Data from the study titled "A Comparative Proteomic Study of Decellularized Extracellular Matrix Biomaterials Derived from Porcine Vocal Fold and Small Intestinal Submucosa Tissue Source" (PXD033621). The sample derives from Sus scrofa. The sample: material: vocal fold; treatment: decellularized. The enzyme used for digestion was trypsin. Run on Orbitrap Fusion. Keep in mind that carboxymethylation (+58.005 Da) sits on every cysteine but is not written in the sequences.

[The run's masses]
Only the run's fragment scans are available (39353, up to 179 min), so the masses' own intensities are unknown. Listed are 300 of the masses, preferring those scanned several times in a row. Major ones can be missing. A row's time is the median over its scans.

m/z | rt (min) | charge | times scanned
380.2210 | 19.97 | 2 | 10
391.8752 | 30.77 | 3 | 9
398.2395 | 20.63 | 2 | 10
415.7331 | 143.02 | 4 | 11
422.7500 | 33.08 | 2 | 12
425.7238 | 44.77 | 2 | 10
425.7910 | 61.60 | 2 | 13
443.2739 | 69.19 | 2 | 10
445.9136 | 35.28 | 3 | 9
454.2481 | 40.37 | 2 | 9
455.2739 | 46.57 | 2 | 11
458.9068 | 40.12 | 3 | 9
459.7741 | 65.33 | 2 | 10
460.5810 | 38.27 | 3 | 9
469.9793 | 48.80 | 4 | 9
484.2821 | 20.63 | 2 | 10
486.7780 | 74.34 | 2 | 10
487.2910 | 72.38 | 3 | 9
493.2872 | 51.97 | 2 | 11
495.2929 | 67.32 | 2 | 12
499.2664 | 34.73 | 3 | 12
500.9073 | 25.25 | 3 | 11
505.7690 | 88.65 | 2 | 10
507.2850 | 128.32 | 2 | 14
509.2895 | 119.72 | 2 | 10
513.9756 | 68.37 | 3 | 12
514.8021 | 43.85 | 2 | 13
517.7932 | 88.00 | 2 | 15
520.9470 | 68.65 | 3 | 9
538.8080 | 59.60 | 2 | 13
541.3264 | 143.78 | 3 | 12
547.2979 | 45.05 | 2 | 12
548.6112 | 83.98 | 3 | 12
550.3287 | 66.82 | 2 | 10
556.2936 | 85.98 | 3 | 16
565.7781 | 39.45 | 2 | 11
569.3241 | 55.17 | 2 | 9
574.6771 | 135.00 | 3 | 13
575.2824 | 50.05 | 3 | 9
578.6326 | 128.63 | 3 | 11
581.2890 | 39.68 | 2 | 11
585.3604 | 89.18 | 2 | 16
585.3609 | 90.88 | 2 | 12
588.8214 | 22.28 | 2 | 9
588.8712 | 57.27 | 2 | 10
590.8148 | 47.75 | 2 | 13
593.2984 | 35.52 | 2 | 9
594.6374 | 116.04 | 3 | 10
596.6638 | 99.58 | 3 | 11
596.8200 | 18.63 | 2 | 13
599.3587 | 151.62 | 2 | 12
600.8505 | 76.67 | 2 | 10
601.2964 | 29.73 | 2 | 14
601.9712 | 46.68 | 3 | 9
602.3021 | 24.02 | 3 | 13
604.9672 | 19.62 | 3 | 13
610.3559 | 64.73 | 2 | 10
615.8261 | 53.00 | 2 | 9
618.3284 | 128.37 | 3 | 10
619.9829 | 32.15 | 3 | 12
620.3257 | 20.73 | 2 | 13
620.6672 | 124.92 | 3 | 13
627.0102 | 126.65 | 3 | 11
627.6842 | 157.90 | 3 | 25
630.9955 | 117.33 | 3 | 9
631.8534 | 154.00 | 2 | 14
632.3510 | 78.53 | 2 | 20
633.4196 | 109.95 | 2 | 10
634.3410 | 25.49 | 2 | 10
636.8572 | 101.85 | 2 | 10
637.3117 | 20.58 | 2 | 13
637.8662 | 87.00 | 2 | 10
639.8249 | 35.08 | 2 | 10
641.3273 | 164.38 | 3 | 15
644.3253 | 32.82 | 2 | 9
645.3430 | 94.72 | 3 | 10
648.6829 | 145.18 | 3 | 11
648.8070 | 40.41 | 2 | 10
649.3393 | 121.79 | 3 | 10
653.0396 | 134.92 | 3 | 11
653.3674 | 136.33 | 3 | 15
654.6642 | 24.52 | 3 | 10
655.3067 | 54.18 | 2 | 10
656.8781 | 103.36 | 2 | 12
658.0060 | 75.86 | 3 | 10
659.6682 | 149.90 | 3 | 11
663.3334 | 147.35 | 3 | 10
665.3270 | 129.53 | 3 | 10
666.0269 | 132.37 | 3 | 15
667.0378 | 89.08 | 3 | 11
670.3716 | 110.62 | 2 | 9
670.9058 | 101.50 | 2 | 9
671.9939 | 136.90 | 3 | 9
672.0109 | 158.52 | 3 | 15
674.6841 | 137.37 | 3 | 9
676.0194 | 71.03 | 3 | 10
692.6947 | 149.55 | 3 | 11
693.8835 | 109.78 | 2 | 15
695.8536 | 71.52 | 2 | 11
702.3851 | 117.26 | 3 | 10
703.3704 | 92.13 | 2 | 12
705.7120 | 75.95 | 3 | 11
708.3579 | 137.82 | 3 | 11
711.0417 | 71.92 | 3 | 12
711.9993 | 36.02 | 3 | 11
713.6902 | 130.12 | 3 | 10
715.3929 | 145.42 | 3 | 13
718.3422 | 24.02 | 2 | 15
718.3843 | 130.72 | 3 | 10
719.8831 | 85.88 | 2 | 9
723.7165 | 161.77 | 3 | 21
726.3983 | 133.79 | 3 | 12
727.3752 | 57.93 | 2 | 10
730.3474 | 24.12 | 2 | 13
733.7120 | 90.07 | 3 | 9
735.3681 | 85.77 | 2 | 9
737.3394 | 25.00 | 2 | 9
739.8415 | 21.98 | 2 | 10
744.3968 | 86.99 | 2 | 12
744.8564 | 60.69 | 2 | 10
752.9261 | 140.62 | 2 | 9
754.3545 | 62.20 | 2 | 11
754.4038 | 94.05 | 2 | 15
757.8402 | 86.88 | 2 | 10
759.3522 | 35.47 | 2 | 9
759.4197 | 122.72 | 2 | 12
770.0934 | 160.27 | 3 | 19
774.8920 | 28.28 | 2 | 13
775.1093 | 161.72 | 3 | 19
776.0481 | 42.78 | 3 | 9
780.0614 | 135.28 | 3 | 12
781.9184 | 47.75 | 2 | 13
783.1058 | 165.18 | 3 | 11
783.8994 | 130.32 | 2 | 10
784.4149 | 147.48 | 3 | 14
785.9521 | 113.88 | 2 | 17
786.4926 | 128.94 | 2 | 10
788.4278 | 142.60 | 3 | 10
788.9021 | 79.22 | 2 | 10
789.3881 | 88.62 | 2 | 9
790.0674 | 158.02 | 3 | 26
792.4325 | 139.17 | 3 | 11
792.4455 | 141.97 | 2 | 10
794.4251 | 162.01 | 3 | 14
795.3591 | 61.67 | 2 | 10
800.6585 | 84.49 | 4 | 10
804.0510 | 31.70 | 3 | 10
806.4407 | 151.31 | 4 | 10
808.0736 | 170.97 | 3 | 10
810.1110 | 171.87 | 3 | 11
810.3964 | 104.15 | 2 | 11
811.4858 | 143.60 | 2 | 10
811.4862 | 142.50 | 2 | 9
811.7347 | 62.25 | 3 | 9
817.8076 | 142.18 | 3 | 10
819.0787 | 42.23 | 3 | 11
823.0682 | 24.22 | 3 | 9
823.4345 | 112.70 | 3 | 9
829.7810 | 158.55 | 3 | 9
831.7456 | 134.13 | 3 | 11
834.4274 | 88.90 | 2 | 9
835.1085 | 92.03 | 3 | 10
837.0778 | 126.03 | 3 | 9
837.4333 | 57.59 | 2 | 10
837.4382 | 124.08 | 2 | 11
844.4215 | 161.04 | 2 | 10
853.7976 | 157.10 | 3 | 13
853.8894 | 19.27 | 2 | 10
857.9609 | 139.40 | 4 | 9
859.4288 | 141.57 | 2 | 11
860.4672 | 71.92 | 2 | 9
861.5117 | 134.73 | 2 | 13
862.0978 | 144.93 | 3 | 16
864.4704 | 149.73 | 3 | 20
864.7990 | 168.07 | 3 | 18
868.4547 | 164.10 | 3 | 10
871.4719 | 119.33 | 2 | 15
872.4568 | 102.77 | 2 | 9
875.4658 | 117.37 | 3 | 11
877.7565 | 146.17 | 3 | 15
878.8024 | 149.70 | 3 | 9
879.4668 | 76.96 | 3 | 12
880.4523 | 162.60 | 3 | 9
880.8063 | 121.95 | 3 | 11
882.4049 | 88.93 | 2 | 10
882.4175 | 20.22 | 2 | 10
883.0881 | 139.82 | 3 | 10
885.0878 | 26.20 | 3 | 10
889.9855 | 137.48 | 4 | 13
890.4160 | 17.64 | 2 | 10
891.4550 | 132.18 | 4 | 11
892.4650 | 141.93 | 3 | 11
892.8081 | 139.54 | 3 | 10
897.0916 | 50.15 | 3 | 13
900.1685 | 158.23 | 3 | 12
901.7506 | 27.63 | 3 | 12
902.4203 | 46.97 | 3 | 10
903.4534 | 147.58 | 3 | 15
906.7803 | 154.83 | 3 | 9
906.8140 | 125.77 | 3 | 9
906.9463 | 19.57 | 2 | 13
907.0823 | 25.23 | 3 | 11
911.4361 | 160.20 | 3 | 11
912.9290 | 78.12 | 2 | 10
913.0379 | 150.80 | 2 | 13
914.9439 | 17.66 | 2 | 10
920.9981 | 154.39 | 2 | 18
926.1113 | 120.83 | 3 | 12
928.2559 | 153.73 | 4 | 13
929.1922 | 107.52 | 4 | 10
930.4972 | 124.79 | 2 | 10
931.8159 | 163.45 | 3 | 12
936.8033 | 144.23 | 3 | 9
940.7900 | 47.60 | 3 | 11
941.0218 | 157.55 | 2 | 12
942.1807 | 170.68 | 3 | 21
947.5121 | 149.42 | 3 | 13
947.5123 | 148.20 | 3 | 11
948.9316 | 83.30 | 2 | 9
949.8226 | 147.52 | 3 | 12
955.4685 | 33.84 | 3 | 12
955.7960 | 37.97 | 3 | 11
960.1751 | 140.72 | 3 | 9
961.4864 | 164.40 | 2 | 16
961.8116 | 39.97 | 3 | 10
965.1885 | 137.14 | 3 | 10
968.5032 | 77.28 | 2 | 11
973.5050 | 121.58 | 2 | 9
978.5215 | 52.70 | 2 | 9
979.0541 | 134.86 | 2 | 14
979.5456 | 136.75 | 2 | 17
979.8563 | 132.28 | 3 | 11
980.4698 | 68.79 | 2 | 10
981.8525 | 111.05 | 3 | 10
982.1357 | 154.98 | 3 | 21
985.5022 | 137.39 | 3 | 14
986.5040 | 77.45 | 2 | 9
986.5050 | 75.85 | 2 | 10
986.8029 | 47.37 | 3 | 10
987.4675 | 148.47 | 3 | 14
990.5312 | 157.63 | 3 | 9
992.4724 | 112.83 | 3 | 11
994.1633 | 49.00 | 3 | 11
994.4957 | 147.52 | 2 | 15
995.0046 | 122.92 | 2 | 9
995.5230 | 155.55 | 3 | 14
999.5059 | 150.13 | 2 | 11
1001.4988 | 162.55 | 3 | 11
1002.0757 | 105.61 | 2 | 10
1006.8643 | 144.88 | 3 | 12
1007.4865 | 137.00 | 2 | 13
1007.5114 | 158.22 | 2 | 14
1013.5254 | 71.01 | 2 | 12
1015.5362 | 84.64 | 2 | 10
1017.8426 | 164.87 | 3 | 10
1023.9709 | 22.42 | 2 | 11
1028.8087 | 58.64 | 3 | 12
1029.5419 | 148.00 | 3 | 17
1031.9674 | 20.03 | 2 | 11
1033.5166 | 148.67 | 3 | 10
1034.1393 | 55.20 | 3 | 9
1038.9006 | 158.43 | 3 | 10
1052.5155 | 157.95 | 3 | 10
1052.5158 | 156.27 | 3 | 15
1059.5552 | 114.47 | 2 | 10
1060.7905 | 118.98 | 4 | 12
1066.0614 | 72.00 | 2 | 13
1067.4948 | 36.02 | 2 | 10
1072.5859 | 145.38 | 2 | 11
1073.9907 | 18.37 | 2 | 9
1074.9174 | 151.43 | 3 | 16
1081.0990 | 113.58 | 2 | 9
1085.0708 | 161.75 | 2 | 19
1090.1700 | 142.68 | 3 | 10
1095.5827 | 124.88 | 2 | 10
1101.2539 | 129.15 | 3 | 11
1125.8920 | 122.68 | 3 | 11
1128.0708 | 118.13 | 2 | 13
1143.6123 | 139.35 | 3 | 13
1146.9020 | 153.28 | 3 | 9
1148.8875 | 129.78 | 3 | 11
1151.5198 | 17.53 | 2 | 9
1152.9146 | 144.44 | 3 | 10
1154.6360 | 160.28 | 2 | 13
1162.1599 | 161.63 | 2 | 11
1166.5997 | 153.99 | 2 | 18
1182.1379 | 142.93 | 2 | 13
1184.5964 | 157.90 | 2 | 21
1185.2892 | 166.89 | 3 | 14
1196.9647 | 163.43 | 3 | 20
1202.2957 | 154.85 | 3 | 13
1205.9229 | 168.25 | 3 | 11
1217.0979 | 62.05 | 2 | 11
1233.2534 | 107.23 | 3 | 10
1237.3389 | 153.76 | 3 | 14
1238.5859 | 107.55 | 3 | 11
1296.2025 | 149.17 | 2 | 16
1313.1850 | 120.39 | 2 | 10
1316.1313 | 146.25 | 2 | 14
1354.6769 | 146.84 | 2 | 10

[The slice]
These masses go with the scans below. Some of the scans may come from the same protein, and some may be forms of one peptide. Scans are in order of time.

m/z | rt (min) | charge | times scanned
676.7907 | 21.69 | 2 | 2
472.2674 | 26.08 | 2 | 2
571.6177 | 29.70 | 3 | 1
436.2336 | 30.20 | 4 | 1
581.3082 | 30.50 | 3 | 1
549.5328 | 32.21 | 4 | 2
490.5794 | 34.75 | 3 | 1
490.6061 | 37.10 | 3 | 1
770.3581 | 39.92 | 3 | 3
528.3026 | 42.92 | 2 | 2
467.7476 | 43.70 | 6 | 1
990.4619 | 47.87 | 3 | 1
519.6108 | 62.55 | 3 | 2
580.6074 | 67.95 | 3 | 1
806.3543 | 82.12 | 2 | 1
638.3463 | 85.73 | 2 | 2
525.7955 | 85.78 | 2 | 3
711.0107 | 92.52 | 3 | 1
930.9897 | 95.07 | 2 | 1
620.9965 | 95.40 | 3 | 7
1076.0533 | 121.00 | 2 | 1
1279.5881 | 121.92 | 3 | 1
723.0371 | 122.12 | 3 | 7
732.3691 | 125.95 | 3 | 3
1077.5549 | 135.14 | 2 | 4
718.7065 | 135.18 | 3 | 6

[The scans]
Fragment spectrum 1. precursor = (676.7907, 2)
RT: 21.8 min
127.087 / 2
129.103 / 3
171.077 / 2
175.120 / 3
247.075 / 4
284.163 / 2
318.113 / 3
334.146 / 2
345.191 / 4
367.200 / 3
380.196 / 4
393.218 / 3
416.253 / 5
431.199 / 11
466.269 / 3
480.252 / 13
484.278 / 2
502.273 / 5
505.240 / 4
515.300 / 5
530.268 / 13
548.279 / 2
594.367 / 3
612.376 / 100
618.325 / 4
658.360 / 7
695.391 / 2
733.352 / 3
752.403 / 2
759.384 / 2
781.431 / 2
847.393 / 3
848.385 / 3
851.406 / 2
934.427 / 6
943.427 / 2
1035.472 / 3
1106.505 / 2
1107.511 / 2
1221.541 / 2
Proposed sequence: MDATSNDITNDR
How sure: confident
Assigned peaks: {"934.43": "y8", "618.33": "y5", "247.08": "b2", "505.24": "y4", "1035.47": "y9", "847.39": "y7", "175.12": "y1", "318.11": "b3", "733.35": "y6", "1107.51": "y10 M+1", "1221.54": "y11", "1106.51": "y10"}

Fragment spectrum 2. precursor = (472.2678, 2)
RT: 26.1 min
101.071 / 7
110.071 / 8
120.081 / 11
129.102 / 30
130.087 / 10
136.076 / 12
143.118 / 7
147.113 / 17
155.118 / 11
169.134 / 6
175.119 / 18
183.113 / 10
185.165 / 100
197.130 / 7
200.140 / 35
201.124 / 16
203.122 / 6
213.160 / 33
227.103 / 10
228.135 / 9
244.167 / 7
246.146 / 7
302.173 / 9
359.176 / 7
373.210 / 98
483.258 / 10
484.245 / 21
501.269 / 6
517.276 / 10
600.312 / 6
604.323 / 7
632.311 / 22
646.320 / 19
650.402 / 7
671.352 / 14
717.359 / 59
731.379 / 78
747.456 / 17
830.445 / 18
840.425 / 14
Proposed sequence: LVVMQPEK
How sure: confident
Assigned peaks: {"185.17": "a2", "373.21": "y3", "731.38": "y6", "213.16": "b2", "129.10": "y1-H2O", "632.31": "y5", "484.25": "y4-NH3", "830.45": "y7", "147.11": "y1", "483.26": "y4-H2O", "227.10": "internal PE", "130.09": "y1-NH3", "101.07": "Q immonium", "359.18": "internal VMQ", "501.27": "y4"}

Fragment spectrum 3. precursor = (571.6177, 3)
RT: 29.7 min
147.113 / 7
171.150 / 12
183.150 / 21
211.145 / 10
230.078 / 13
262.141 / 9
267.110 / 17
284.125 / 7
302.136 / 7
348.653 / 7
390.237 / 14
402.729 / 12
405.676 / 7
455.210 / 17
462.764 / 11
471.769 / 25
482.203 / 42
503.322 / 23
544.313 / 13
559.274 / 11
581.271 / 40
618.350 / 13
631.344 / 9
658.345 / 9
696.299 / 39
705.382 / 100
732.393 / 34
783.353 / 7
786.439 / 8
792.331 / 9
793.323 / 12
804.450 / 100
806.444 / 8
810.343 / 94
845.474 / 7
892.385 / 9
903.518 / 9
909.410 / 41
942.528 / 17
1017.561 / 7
Proposed sequence: HESQVDNVVSDLKDK
How sure: confident
Assigned peaks: {"705.38": "y6", "804.45": "y7", "810.34": "b7", "482.20": "b4", "909.41": "b8", "581.27": "b5", "696.30": "b6", "503.32": "y4", "267.11": "b2", "455.21": "b8++", "390.24": "y3", "230.08": "internal DN", "618.35": "y5", "793.32": "b7-NH3", "402.73": "y7++", "792.33": "b7-H2O", "262.14": "y2", "903.52": "y8", "892.39": "b8-NH3", "786.44": "y7-H2O", "1017.56": "y9", "284.13": "internal VSD-H2O", "302.14": "internal VSD", "405.68": "b7++", "348.65": "b6++", "147.11": "y1"}

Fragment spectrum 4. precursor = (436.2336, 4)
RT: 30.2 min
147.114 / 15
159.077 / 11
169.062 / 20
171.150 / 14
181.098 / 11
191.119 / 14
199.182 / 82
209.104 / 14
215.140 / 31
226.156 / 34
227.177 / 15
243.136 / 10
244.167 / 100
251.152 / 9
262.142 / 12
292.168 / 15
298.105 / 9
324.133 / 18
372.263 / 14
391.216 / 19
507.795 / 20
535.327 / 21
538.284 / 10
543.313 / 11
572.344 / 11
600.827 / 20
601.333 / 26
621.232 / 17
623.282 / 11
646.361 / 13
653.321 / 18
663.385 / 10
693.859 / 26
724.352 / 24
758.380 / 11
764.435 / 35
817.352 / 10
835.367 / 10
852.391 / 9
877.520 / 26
Proposed sequence: LLEGEDAHLTQYKPK
How sure: confident
Assigned peaks: {"244.17": "y2", "199.18": "a2", "764.44": "y6", "226.16": "y2-H2O", "215.14": "internal LT", "693.86": "y12++", "601.33": "y10++ M+1", "877.52": "y7", "535.33": "y4", "600.83": "y10++", "507.80": "y8++", "324.13": "internal DAH", "292.17": "internal YK", "147.11": "y1", "227.18": "b2", "372.26": "y3", "209.10": "internal AH", "646.36": "y5-NH3", "543.31": "y9++", "758.38": "y13++", "663.39": "y5", "243.14": "internal LE", "251.15": "internal HL"}

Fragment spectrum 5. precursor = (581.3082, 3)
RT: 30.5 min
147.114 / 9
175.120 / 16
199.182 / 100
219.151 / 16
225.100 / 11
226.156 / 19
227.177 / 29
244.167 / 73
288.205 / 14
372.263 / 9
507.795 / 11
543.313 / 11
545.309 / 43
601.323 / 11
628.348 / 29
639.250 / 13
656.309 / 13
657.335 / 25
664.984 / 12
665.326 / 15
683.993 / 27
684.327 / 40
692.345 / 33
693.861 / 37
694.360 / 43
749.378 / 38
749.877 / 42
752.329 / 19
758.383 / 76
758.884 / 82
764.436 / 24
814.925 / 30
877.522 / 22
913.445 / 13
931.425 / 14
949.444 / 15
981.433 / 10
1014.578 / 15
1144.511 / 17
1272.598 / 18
Same neutral mass as scan 4, in a different charge state and at about the same time. Recurring here: scan 4's y2, y3, y6, y7, y8++, y9++, y12++ and y13++.
Proposed sequence: LLEGEDAHLTQYKPK
How sure: confident
Assigned peaks: {"199.18": "a2", "758.88": "y13++ M+1", "758.38": "y13++", "244.17": "y2", "694.36": "y12++ M+1", "749.88": "y13-H2O++ M+1", "749.38": "y13-H2O++", "693.86": "y12++", "814.93": "y14++", "227.18": "b2", "764.44": "y6", "877.52": "y7", "226.16": "y2-H2O", "1014.58": "y8", "543.31": "y9++", "507.80": "y8++", "147.11": "y1", "372.26": "y3"}

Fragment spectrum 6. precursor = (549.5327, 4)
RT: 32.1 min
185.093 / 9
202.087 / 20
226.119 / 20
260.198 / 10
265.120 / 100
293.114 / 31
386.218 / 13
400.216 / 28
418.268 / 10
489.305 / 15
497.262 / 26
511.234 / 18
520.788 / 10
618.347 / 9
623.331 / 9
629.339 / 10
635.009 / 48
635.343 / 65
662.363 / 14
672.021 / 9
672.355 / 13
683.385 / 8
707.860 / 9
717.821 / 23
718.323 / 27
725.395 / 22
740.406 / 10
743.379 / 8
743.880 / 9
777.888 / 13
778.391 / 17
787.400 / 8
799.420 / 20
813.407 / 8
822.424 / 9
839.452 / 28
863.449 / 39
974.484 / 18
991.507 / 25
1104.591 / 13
Proposed sequence: YEPQSHVLHIQGSTEASAIK
How sure: fairly confident
Assigned peaks: {"265.12": "a2", "635.34": "y18+++ M+1", "635.01": "y18+++", "863.45": "y9", "293.11": "b2", "839.45": "y16++", "991.51": "y10", "226.12": "internal PQ", "974.48": "y10-NH3", "489.31": "y5", "662.36": "internal PQSHVL", "1104.59": "y11", "260.20": "y2", "418.27": "y4", "618.35": "y6"}

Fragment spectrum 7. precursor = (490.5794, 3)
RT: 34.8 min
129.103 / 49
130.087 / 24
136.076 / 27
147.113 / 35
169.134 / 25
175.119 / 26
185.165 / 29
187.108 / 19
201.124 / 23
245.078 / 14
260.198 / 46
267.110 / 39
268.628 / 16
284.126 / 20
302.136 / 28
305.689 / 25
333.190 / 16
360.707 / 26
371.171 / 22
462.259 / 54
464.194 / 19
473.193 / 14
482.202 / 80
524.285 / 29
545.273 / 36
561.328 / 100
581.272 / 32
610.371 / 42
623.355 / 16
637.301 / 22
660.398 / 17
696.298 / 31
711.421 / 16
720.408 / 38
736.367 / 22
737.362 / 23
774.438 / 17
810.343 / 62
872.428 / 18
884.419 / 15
Relative to scan 3, the neutral mass is about 243.11 Da lighter. The peaks in common include that scan's b2, b4, b5, b6, b7 and y1. Shifted by that mass: that scan's y6 to 462.26 (y4 here), y7 to 561.33 (y5 here), y8 to 660.40 (y6 here), y9 to 774.44 (y7 here).
Proposed sequence: HESQVDNVVSDLK
How sure: confident
Assigned peaks: {"561.33": "y5", "482.20": "b4", "810.34": "b7", "462.26": "y4", "129.10": "y1-H2O", "260.20": "y2", "267.11": "b2", "147.11": "y1", "581.27": "b5", "696.30": "b6", "302.14": "internal VSD", "130.09": "y1-NH3", "284.13": "internal VSD-H2O", "464.19": "b4-H2O", "187.11": "internal VS", "774.44": "y7", "660.40": "y6"}

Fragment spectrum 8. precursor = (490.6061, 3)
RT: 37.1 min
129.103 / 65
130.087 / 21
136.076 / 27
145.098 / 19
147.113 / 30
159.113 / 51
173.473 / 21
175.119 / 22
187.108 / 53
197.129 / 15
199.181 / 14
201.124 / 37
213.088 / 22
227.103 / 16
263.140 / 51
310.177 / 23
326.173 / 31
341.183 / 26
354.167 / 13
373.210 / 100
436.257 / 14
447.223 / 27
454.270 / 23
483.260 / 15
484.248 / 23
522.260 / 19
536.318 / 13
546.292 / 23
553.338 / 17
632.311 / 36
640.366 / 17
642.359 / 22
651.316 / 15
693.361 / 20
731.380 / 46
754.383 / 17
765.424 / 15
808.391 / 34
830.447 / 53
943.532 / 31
Relative to scan 2, the neutral mass is about 526.28 Da heavier. Recurring here: scan 2's y1, y3, y5, y6 and y7.
Proposed sequence: VSPDKLVVMQPEK
How sure: confident
Assigned peaks: {"373.21": "y3", "129.10": "y1-H2O", "187.11": "b2", "830.45": "y7", "159.11": "a2", "731.38": "y6", "632.31": "y5", "943.53": "y8", "147.11": "y1", "341.18": "internal PDK", "454.27": "internal PDKL", "484.25": "y4-NH3", "213.09": "internal PD", "642.36": "y11++", "130.09": "y1-NH3", "640.37": "b6", "553.34": "internal PDKLV", "227.10": "internal PE", "483.26": "y4-H2O", "536.32": "y9++"}

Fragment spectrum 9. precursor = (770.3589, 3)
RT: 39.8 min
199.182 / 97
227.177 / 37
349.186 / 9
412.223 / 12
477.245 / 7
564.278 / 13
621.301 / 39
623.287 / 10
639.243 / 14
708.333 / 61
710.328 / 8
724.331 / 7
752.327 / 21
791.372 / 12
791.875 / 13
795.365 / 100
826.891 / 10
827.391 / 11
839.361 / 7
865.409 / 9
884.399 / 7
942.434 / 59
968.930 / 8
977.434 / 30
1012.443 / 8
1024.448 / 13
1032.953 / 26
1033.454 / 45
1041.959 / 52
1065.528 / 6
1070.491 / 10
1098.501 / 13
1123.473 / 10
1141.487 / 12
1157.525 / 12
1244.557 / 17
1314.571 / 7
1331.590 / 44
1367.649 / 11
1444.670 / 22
Proposed sequence: LLEGEDAHLSSSQFSSGSQSSR
How sure: confident
Assigned peaks: {"795.37": "y8", "199.18": "a2", "708.33": "y7", "942.43": "y9", "1041.96": "y20++", "1033.45": "y20-NH3++", "1331.59": "y13", "621.30": "y6", "227.18": "b2", "977.43": "y19++", "1032.95": "y20-H2O++", "1444.67": "y14", "1244.56": "y12", "791.88": "y15++ M+1", "1098.50": "y21++", "564.28": "y5", "1157.53": "y11", "791.37": "y15++", "1367.65": "b13", "827.39": "y16++ M+1", "1070.49": "y10", "826.89": "y16++", "349.19": "y3", "865.41": "b8", "968.93": "y19-NH3++", "1314.57": "y13-NH3", "477.25": "y4", "884.40": "y17++", "1065.53": "b10"}

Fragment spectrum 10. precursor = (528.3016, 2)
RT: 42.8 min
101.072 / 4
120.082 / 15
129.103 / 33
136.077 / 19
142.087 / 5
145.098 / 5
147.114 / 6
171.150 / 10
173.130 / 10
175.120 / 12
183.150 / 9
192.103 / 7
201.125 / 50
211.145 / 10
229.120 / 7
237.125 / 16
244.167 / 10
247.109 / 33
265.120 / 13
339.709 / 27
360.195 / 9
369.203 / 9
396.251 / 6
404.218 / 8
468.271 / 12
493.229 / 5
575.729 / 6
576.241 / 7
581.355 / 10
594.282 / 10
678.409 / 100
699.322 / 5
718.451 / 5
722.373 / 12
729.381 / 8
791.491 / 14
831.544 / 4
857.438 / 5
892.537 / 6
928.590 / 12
Proposed sequence: YTLPLVGHR
How sure: confident
Assigned peaks: {"678.41": "y6", "247.11": "b2-H2O", "339.71": "y6++", "136.08": "Y immonium", "237.13": "a2", "791.49": "y7", "265.12": "b2", "175.12": "y1", "468.27": "y4", "581.36": "y5", "211.15": "internal LP", "183.15": "internal LP-CO", "369.20": "y3", "360.20": "b3-H2O", "892.54": "y8", "396.25": "y7++"}

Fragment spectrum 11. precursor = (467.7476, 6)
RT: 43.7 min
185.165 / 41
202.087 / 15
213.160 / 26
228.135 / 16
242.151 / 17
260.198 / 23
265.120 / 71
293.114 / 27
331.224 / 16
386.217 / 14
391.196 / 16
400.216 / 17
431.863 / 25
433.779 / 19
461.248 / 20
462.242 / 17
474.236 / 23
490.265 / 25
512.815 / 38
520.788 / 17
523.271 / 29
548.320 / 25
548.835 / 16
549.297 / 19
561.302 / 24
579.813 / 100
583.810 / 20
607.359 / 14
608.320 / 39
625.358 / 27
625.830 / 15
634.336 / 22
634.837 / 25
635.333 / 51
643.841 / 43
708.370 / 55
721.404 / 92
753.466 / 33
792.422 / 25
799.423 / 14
Proposed sequence: YEPQSHVLHIQGSTEASAIKEHVLK
How sure: fairly confident
Assigned peaks: {"265.12": "a2", "512.82": "y9++", "753.47": "y6", "293.11": "b2", "260.20": "y2", "433.78": "y7++", "607.36": "y5-H2O"}

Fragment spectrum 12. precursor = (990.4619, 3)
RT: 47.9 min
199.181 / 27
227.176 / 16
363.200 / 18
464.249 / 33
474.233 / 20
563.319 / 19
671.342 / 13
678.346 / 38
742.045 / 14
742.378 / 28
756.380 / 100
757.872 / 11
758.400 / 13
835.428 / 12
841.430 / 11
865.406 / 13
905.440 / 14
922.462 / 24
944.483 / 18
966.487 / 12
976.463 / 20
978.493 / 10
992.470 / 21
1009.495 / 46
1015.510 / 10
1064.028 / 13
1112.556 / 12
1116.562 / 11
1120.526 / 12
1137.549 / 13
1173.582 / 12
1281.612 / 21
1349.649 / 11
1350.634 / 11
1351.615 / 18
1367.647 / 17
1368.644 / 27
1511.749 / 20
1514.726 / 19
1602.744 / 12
Against scan 9, the neutral mass is about 660.31 Da heavier. The peaks in common include that scan's b2, b8 and b13. Shifted by that mass: that scan's y3 to 1009.50 (y9 here), y4 to 1137.55 (y10 here), y6 to 1281.61 (y12 here), y7 to 1368.64 (y13 here), y9 to 1602.74 (y15 here).
Proposed sequence: LLEGEDAHLSSSQFSSGSQSSR(+0.98)DVTSTR
How sure: fairly confident
Assigned peaks: {"1009.50": "y9", "678.35": "y6", "464.25": "y4", "199.18": "a2", "1368.64": "y13", "922.46": "y8", "992.47": "y9-NH3", "1281.61": "y12", "563.32": "y5", "1514.73": "b14", "363.20": "y3", "1351.62": "y13-NH3", "1367.65": "b13", "227.18": "b2", "905.44": "y8-NH3", "1137.55": "y10", "865.41": "b8", "1120.53": "y10-NH3", "835.43": "y7", "1602.74": "y15", "757.87": "b14++", "1350.63": "b13-NH3", "1349.65": "b13-H2O", "978.49": "b9"}

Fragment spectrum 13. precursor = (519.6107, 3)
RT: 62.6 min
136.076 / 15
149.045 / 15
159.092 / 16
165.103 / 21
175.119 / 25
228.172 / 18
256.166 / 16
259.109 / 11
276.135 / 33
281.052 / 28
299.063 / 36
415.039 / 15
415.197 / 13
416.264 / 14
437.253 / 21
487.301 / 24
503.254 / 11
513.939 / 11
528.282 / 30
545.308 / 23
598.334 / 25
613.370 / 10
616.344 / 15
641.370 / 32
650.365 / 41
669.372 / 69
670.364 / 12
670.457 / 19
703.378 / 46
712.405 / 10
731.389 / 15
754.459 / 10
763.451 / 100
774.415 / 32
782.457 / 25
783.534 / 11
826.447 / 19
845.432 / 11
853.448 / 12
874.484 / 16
Proposed sequence: REELIANWEQIR
How sure: confident
Assigned peaks: {"641.37": "b5", "528.28": "b4", "175.12": "y1", "545.31": "y4", "826.45": "b7", "159.09": "W immonium", "731.39": "y5", "416.26": "y3", "415.20": "b3", "513.94": "prec-NH3+++", "845.43": "y6", "712.41": "b6", "613.37": "a5"}

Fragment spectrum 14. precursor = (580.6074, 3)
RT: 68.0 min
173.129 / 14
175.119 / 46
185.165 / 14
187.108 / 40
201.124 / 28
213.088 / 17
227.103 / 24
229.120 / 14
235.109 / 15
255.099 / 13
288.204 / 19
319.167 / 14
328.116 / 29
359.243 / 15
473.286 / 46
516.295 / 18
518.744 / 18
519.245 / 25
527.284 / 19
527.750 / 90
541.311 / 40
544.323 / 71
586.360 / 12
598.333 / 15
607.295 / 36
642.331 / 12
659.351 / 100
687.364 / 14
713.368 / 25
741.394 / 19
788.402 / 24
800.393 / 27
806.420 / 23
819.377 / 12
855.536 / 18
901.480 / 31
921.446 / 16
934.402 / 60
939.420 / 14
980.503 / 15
Proposed sequence: KFAMEPDDFDANALR
How sure: confident
Assigned peaks: {"659.35": "y6", "544.32": "y5", "934.40": "b8", "473.29": "y4", "175.12": "y1", "607.30": "b5", "328.12": "internal PDD", "227.10": "internal EP", "788.40": "y7-H2O", "806.42": "y7", "288.20": "y2", "518.74": "y9++", "213.09": "internal PD", "921.45": "y8", "359.24": "y3", "819.38": "b7"}

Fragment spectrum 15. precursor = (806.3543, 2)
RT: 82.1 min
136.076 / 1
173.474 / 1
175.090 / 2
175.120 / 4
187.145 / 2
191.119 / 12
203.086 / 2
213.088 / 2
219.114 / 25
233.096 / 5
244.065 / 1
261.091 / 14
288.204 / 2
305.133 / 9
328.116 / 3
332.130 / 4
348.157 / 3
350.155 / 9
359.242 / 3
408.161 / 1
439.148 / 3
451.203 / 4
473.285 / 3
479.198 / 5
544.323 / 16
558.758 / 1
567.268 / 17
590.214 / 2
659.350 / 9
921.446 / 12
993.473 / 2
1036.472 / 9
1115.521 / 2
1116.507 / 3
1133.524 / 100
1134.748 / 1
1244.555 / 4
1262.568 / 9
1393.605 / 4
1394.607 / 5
Relative to scan 14, this peptide measures about 128.11 Da lighter. Recurring here: scan 14's y1, y2, y3, y4, y5, y6 and y8. Moved by the same mass: scan 14's b5 to 479.20 (b4 here).
Proposed sequence: FAMEPDDFDANALR
How sure: fairly confident
Assigned peaks: {"1133.52": "y10", "219.11": "b2", "567.27": "y10++", "544.32": "y5", "261.09": "internal ME", "191.12": "a2", "921.45": "y8", "1036.47": "y9", "350.16": "b3", "659.35": "y6", "1262.57": "y11", "479.20": "b4", "1394.61": "y12 M+1", "233.10": "internal ME-CO", "1244.56": "y11-H2O", "1393.61": "y12", "175.12": "y1", "332.13": "internal AME", "451.20": "a4", "328.12": "internal PDD", "473.29": "y4", "1116.51": "y10-NH3", "359.24": "y3", "175.09": "internal AM-CO", "288.20": "y2", "213.09": "internal PD", "203.09": "internal AM", "590.21": "internal PDDFD", "1115.52": "y10-H2O", "558.76": "y10-NH3++"}

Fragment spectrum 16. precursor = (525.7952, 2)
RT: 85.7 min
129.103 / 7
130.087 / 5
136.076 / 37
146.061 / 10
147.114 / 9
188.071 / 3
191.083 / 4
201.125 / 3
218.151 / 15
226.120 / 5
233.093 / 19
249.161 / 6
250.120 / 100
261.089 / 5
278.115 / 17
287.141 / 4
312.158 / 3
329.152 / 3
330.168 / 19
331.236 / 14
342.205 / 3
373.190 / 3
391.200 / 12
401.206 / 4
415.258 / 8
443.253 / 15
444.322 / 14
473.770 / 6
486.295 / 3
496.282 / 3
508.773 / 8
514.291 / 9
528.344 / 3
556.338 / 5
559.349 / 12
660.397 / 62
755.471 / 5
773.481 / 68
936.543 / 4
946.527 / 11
Proposed sequence: NYLTDILAK
How sure: confident
Assigned peaks: {"250.12": "a2", "773.48": "y7", "660.40": "y6", "136.08": "Y immonium", "330.17": "internal LTD", "278.12": "b2", "443.25": "internal LTDI", "218.15": "y2", "331.24": "y3", "444.32": "y4", "391.20": "b3", "559.35": "y5", "147.11": "y1", "129.10": "y1-H2O", "130.09": "y1-NH3", "261.09": "b2-NH3", "755.47": "y7-H2O", "936.54": "y8", "373.19": "b3-H2O", "342.21": "internal DIL", "312.16": "internal LTD-H2O", "201.13": "y2-NH3"}

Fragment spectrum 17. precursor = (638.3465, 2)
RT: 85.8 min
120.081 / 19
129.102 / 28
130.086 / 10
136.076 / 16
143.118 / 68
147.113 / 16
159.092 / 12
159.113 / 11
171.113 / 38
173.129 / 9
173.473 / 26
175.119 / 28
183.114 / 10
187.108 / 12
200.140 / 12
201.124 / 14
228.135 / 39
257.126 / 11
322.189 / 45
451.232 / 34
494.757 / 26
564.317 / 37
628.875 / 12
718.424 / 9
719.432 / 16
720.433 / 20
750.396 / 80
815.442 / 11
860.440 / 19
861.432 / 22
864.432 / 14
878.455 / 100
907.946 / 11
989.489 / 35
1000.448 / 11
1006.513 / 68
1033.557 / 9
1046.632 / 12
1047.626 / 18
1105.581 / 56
Proposed sequence: AVVQQWLEFR
How sure: confident
Assigned peaks: {"878.46": "y6", "750.40": "y5", "143.12": "a2", "1006.51": "y7", "1105.58": "y8", "322.19": "y2", "228.14": "internal VQ", "171.11": "b2", "564.32": "y4", "989.49": "y7-NH3", "451.23": "y3", "175.12": "y1", "494.76": "y7-H2O++", "861.43": "y6-NH3", "120.08": "F immonium", "860.44": "y6-H2O", "200.14": "internal VQ-CO", "159.09": "W immonium", "257.13": "internal QQ"}

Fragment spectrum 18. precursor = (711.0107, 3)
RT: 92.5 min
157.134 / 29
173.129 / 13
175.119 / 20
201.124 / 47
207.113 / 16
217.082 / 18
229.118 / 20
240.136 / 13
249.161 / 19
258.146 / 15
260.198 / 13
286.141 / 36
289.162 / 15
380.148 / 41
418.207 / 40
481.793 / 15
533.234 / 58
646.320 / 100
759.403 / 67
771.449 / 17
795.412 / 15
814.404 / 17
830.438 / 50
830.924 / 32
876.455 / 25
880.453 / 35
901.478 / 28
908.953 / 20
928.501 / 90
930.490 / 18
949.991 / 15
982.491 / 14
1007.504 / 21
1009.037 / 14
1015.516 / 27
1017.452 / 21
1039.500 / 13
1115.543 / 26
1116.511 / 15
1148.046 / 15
Proposed sequence: DLGLSESGEEVNAAILDEGGR
How sure: confident
Assigned peaks: {"646.32": "y6", "759.40": "y7", "533.23": "y5", "830.44": "y8", "201.12": "a2", "418.21": "y4", "286.14": "b3", "901.48": "y9", "1015.52": "y10", "1017.45": "b10", "229.12": "b2", "175.12": "y1", "217.08": "internal SE", "289.16": "y3", "258.15": "a3", "1116.51": "b11"}

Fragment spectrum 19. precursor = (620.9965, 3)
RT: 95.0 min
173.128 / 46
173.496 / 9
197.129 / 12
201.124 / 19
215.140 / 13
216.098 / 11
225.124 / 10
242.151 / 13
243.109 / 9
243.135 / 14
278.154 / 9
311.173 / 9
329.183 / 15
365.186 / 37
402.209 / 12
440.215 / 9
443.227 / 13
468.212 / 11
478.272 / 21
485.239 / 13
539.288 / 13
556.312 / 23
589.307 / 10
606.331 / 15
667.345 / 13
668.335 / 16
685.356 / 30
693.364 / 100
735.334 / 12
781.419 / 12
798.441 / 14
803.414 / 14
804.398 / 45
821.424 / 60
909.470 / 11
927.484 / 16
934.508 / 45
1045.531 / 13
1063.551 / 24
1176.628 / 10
Proposed sequence: TVQNLEIELQSQLSMK
How sure: confident
Assigned peaks: {"693.36": "y6", "821.42": "y7", "173.13": "a2", "804.40": "y7-NH3", "934.51": "y8", "365.19": "y3", "685.36": "b6", "1063.55": "y9", "556.31": "b5", "478.27": "y4", "201.12": "b2", "668.34": "b6-NH3", "927.48": "b8", "329.18": "b3", "606.33": "y5", "803.41": "y7-H2O", "243.14": "internal LE", "798.44": "b7", "215.14": "internal LE-CO", "667.35": "b6-H2O", "242.15": "internal LQ", "443.23": "b4", "485.24": "internal QNLE", "539.29": "b5-NH3", "1045.53": "y9-H2O", "402.21": "y7-H2O++", "781.42": "b7-NH3", "909.47": "b8-H2O", "216.10": "internal QS", "589.31": "y5-NH3", "225.12": "internal LE-H2O", "1176.63": "y10", "311.17": "b3-H2O", "278.15": "y2", "243.11": "internal QN"}

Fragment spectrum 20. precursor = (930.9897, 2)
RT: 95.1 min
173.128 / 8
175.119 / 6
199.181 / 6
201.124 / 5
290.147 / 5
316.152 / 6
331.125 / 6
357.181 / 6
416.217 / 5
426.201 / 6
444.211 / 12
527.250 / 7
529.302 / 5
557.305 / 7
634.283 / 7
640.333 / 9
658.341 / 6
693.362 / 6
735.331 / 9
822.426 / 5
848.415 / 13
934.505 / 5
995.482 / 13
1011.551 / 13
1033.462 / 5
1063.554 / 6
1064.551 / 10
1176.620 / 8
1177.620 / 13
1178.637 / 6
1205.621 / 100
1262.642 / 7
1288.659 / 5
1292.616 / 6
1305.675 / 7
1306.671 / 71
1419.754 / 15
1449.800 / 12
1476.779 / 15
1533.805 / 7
Same neutral mass as scan 19, in a different charge state and at about the same time. The peaks in common include that scan's b2, y6, y8 and y9.
Proposed sequence: TVQNLEIELQSQLSMK
How sure: fairly confident
Assigned peaks: {"173.13": "a2", "1305.68": "y11", "1063.55": "y9", "693.36": "y6", "426.20": "b4-NH3", "201.12": "b2", "934.51": "y8", "1288.66": "y11-NH3", "822.43": "y14-NH3++"}
Further peaks fit a co-eluting peptide: LSDAGITPLFLTSQEDR/2 at m/z 931.98, with y1 175.12, y2 290.15, b3 316.15, b5 444.21, y5 634.28, b7 658.34, y6 735.33, y7 848.42, y8 995.48, y10 1205.62, y11 1306.67, y12 1419.75, y13 1476.78

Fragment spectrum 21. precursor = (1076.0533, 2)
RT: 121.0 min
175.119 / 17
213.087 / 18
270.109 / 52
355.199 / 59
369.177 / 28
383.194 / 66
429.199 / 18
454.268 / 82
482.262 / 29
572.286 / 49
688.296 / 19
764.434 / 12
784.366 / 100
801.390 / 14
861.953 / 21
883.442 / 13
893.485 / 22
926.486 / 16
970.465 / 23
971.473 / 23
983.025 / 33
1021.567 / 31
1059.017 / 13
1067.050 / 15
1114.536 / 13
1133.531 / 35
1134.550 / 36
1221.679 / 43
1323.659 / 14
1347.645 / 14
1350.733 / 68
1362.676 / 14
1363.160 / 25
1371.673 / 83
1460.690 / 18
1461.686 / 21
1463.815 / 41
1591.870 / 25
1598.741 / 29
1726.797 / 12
Proposed sequence: ADLEMQIESLKEELAYLR
How sure: confident
Assigned peaks: {"784.37": "b7-NH3", "1350.73": "y11", "1221.68": "y10", "1463.82": "y12", "983.03": "y16++", "1021.57": "y8", "1591.87": "y13", "893.49": "y7", "861.95": "y14++", "688.30": "b6", "429.20": "b4", "175.12": "y1", "926.49": "y15++", "1067.05": "prec-H2O++", "801.39": "b7", "764.43": "y6"}
Further peaks fit a co-eluting peptide: VPDGLPSALEQLYLEHNNVYSVPDSYFR/3 at m/z 1074.86, with b4 369.18, b5 482.26, y4 572.29, y8 970.47, y9 1133.53, y12 1460.69, y14 1726.80

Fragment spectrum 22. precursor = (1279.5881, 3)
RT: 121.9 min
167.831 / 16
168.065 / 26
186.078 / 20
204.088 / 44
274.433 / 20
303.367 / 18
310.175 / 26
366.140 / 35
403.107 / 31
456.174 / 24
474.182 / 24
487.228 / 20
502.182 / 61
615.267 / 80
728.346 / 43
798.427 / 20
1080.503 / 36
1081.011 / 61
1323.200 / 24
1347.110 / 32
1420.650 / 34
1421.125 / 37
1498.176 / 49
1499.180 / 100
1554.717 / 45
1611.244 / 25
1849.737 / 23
Proposed sequence: DGDDVIIIGVFNSESDPAYQQYQDAANSLREDYK isolated at M+1
How sure: tentative
Assigned peaks: {"615.27": "b6", "1081.01": "y18++ M+1", "502.18": "b5", "1498.18": "y26++", "1554.72": "y27++", "728.35": "b7", "1080.50": "y18++", "403.11": "b4", "310.18": "y2", "1611.24": "y28++", "474.18": "a5"}

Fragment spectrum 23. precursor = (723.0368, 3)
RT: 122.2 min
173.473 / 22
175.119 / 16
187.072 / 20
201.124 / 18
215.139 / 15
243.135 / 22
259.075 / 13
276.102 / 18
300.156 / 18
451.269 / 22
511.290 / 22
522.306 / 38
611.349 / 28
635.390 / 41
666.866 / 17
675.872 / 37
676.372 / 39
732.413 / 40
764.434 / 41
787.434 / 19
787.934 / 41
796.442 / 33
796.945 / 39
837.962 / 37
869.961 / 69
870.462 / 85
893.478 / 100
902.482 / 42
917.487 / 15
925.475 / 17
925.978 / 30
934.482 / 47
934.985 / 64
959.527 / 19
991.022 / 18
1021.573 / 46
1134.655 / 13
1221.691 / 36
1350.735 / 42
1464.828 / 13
Relative to scan 21, this peptide measures about 16.00 Da heavier. Recurring here: that scan's y1, y6, y7, y8, y10 and y11. Moved by the same mass, divided by the ion's charge: that scan's y14++ to 869.96, y15++ to 934.48, y16++ to 991.02.
Proposed sequence: ADLEM(+15.99)QIESLKEELAYLR
How sure: confident
Assigned peaks: {"893.48": "y7", "870.46": "y14++ M+1", "869.96": "y14++", "934.99": "y15++ M+1", "934.48": "y15++", "1021.57": "y8", "902.48": "y15-CH4SO++", "1350.74": "y11", "764.43": "y6", "635.39": "y5", "787.93": "y13-NH3++", "732.41": "y12++", "676.37": "y11++ M+1", "796.95": "y13++ M+1", "522.31": "y4", "837.96": "y14-CH4SO++", "675.87": "y11++", "1221.69": "y10", "796.44": "y13++", "925.98": "y15-NH3++", "611.35": "y10++", "511.29": "y8++", "243.14": "internal LE", "451.27": "y3", "187.07": "b2", "787.43": "y13-H2O++", "276.10": "internal M(+15.99)Q", "991.02": "y16++", "300.16": "b3", "201.12": "internal SL", "925.48": "y15-H2O++", "666.87": "y11-H2O++", "175.12": "y1", "215.14": "internal LE-CO", "1134.66": "y9"}

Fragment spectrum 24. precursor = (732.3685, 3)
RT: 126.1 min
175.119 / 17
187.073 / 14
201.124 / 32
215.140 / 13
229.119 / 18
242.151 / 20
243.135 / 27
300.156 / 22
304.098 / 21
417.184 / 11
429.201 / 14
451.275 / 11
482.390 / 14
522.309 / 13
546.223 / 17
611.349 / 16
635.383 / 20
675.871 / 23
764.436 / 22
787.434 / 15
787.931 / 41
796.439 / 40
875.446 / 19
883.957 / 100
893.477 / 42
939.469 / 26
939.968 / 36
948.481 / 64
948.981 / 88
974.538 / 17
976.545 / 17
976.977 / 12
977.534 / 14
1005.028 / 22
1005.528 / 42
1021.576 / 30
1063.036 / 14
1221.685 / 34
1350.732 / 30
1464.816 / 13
Proposed sequence: no reliable match

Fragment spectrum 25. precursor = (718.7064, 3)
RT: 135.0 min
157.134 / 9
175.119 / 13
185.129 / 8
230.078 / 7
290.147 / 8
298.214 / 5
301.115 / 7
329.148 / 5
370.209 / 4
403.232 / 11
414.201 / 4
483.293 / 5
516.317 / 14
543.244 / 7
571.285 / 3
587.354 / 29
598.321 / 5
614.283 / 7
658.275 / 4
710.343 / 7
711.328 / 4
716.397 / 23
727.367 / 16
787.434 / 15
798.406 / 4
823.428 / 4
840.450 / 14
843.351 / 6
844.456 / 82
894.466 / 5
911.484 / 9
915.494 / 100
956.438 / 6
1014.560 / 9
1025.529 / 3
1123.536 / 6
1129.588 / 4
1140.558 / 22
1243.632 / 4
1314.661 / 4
Proposed sequence: ALINADELANDVAGAEALLDR
How sure: confident
Assigned peaks: {"915.49": "y9", "844.46": "y8", "587.35": "y5", "716.40": "y6", "1140.56": "b11", "727.37": "b7", "787.43": "y7", "516.32": "y4", "840.45": "b8", "175.12": "y1", "403.23": "y3", "157.13": "a2", "911.48": "b9", "1014.56": "y10", "185.13": "b2", "290.15": "y2", "301.12": "internal NAD", "230.08": "internal ND", "710.34": "b7-NH3", "1123.54": "b11-NH3", "483.29": "b5", "329.15": "internal NDV", "598.32": "b6", "894.47": "b9-NH3", "298.21": "b3", "414.20": "internal INAD", "1243.63": "y12", "1129.59": "y11", "823.43": "b8-NH3", "1314.66": "y13", "1025.53": "b10"}

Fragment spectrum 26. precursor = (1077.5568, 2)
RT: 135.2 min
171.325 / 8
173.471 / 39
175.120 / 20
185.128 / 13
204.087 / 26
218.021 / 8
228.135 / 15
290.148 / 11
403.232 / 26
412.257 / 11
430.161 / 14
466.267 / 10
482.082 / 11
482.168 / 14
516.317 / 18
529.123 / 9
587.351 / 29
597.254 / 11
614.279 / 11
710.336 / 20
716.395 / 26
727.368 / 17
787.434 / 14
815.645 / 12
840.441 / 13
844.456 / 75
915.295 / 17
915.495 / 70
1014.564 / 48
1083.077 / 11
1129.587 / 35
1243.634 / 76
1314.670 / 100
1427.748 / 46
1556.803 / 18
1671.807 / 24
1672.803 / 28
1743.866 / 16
Same neutral mass as scan 25, in a different charge state and at about the same time. Shared peaks include scan 25's y6, y7, y8, y9, y10, y11, y12 and y13.
Proposed sequence: ALINADELANDVAGAEALLDR
How sure: confident
Assigned peaks: {"1314.67": "y13", "1243.63": "y12", "844.46": "y8", "915.50": "y9", "1014.56": "y10", "1427.75": "y14", "1129.59": "y11", "587.35": "y5", "1672.80": "y16 M+1", "716.40": "y6", "403.23": "y3", "1671.81": "y16", "710.34": "b7-NH3", "175.12": "y1", "1556.80": "y15", "516.32": "y4", "727.37": "b7", "228.14": "internal IN", "430.16": "internal NADE", "787.43": "y7", "185.13": "b2", "840.44": "b8", "412.26": "b4", "290.15": "y2", "466.27": "b5-NH3"}

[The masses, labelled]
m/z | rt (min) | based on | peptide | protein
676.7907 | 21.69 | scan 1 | MDATSNDITNDR | Protein disulfide-isomerase (A0A8D0U721)
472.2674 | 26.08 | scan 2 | LVVMQPEK | Protein disulfide-isomerase (A0A8D0U721)
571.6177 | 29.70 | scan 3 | HESQVDNVVSDLKDK | REEP5
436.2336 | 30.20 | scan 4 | LLEGEDAHLTQYKPK | a variant or close relative of Keratin, type I cytoskeletal 14 (A0A4X1UA66)
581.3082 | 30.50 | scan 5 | LLEGEDAHLTQYKPK | a variant or close relative of Keratin, type I cytoskeletal 14 (A0A4X1UA66)
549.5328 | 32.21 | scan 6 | YEPQSHVLHIQGSTEASAIK | Protein disulfide-isomerase (A0A8D0U721)
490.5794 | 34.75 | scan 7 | HESQVDNVVSDLK | REEP5
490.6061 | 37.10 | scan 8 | VSPDKLVVMQPEK | Protein disulfide-isomerase (A0A8D0U721)
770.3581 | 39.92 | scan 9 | LLEGEDAHLSSSQFSSGSQSSR | Keratin, type I cytoskeletal 14 (A0A4X1UA66) (or a close relative)
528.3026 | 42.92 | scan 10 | YTLPLVGHR | Protein disulfide-isomerase (A0A8D0U721)
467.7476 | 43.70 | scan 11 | YEPQSHVLHIQGSTEASAIKEHVLK | Protein disulfide-isomerase (A0A8D0U721)
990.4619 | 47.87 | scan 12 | LLEGEDAHLSSSQFSSGSQSSR(+0.98)DVTSTR | Keratin, type I cytoskeletal 14 (A0A4X1UA66) (or a close relative)
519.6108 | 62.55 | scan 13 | REELIANWEQIR | SPTAN1
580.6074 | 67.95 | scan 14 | KFAMEPDDFDANALR | Protein disulfide-isomerase (A0A8D0U721)
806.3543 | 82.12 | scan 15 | FAMEPDDFDANALR | Protein disulfide-isomerase (A0A8D0U721)
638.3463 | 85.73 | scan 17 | AVVQQWLEFR | Eukaryotic translation elongation factor 1 epsilon 1 (A0A8D1ELH6)
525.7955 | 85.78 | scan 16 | NYLTDILAK | REEP5
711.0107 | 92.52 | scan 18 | DLGLSESGEEVNAAILDEGGR | Protein disulfide-isomerase (A0A8D0U721)
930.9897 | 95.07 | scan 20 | TVQNLEIELQSQLSMK | Keratin, type I cytoskeletal 14 (A0A4X1UA66) (or a close relative)
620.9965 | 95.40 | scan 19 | TVQNLEIELQSQLSMK | Keratin, type I cytoskeletal 14 (A0A4X1UA66) (or a close relative)
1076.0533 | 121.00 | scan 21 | ADLEMQIESLKEELAYLR | Keratin, type I cytoskeletal 14 (A0A4X1UA66) (or a close relative)
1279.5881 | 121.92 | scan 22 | DGDDVIIIGVFNSESDPAYQQYQDAANSLREDYK isolated at M+1 (uncertain) | Protein disulfide-isomerase (A0A8D0U721), if the peptide is right
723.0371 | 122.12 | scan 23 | ADLEM(+15.99)QIESLKEELAYLR | Keratin, type I cytoskeletal 14 (A0A4X1UA66) (or a close relative)
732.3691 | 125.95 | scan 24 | unlabelled | -
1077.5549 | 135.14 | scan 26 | ALINADELANDVAGAEALLDR | SPTAN1
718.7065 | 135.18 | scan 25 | ALINADELANDVAGAEALLDR | SPTAN1

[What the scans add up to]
- Scans 1, 2, 6, 8, 10, 11, 14, 15 and 18: 9 peptides of Protein disulfide-isomerase (A0A8D0U721). These scans cover residues 396-408, 413-446, 510-545 and 629-640 of its 691 residues. Scan 22 may belong here too.
- Scans 3, 7 and 16: 3 peptides of Receptor expression-enhancing protein (REEP5, A0A8D1IBS3). These scans cover residues 17-25 and 148-162 of its 302 residues.
- Scans 4, 5, 9, 12, 19, 20, 21 and 23: 5 peptides of Keratin, type I cytoskeletal 14 (LOC100737113, A0A4X1UA66) or of its close relatives.
- Scans 13, 25 and 26: 2 peptides of Spectrin alpha chain, non-erythrocytic 1 (SPTAN1, A0A8D1ZZX4). These scans cover residues 348-359 and 394-414 of its 2510 residues.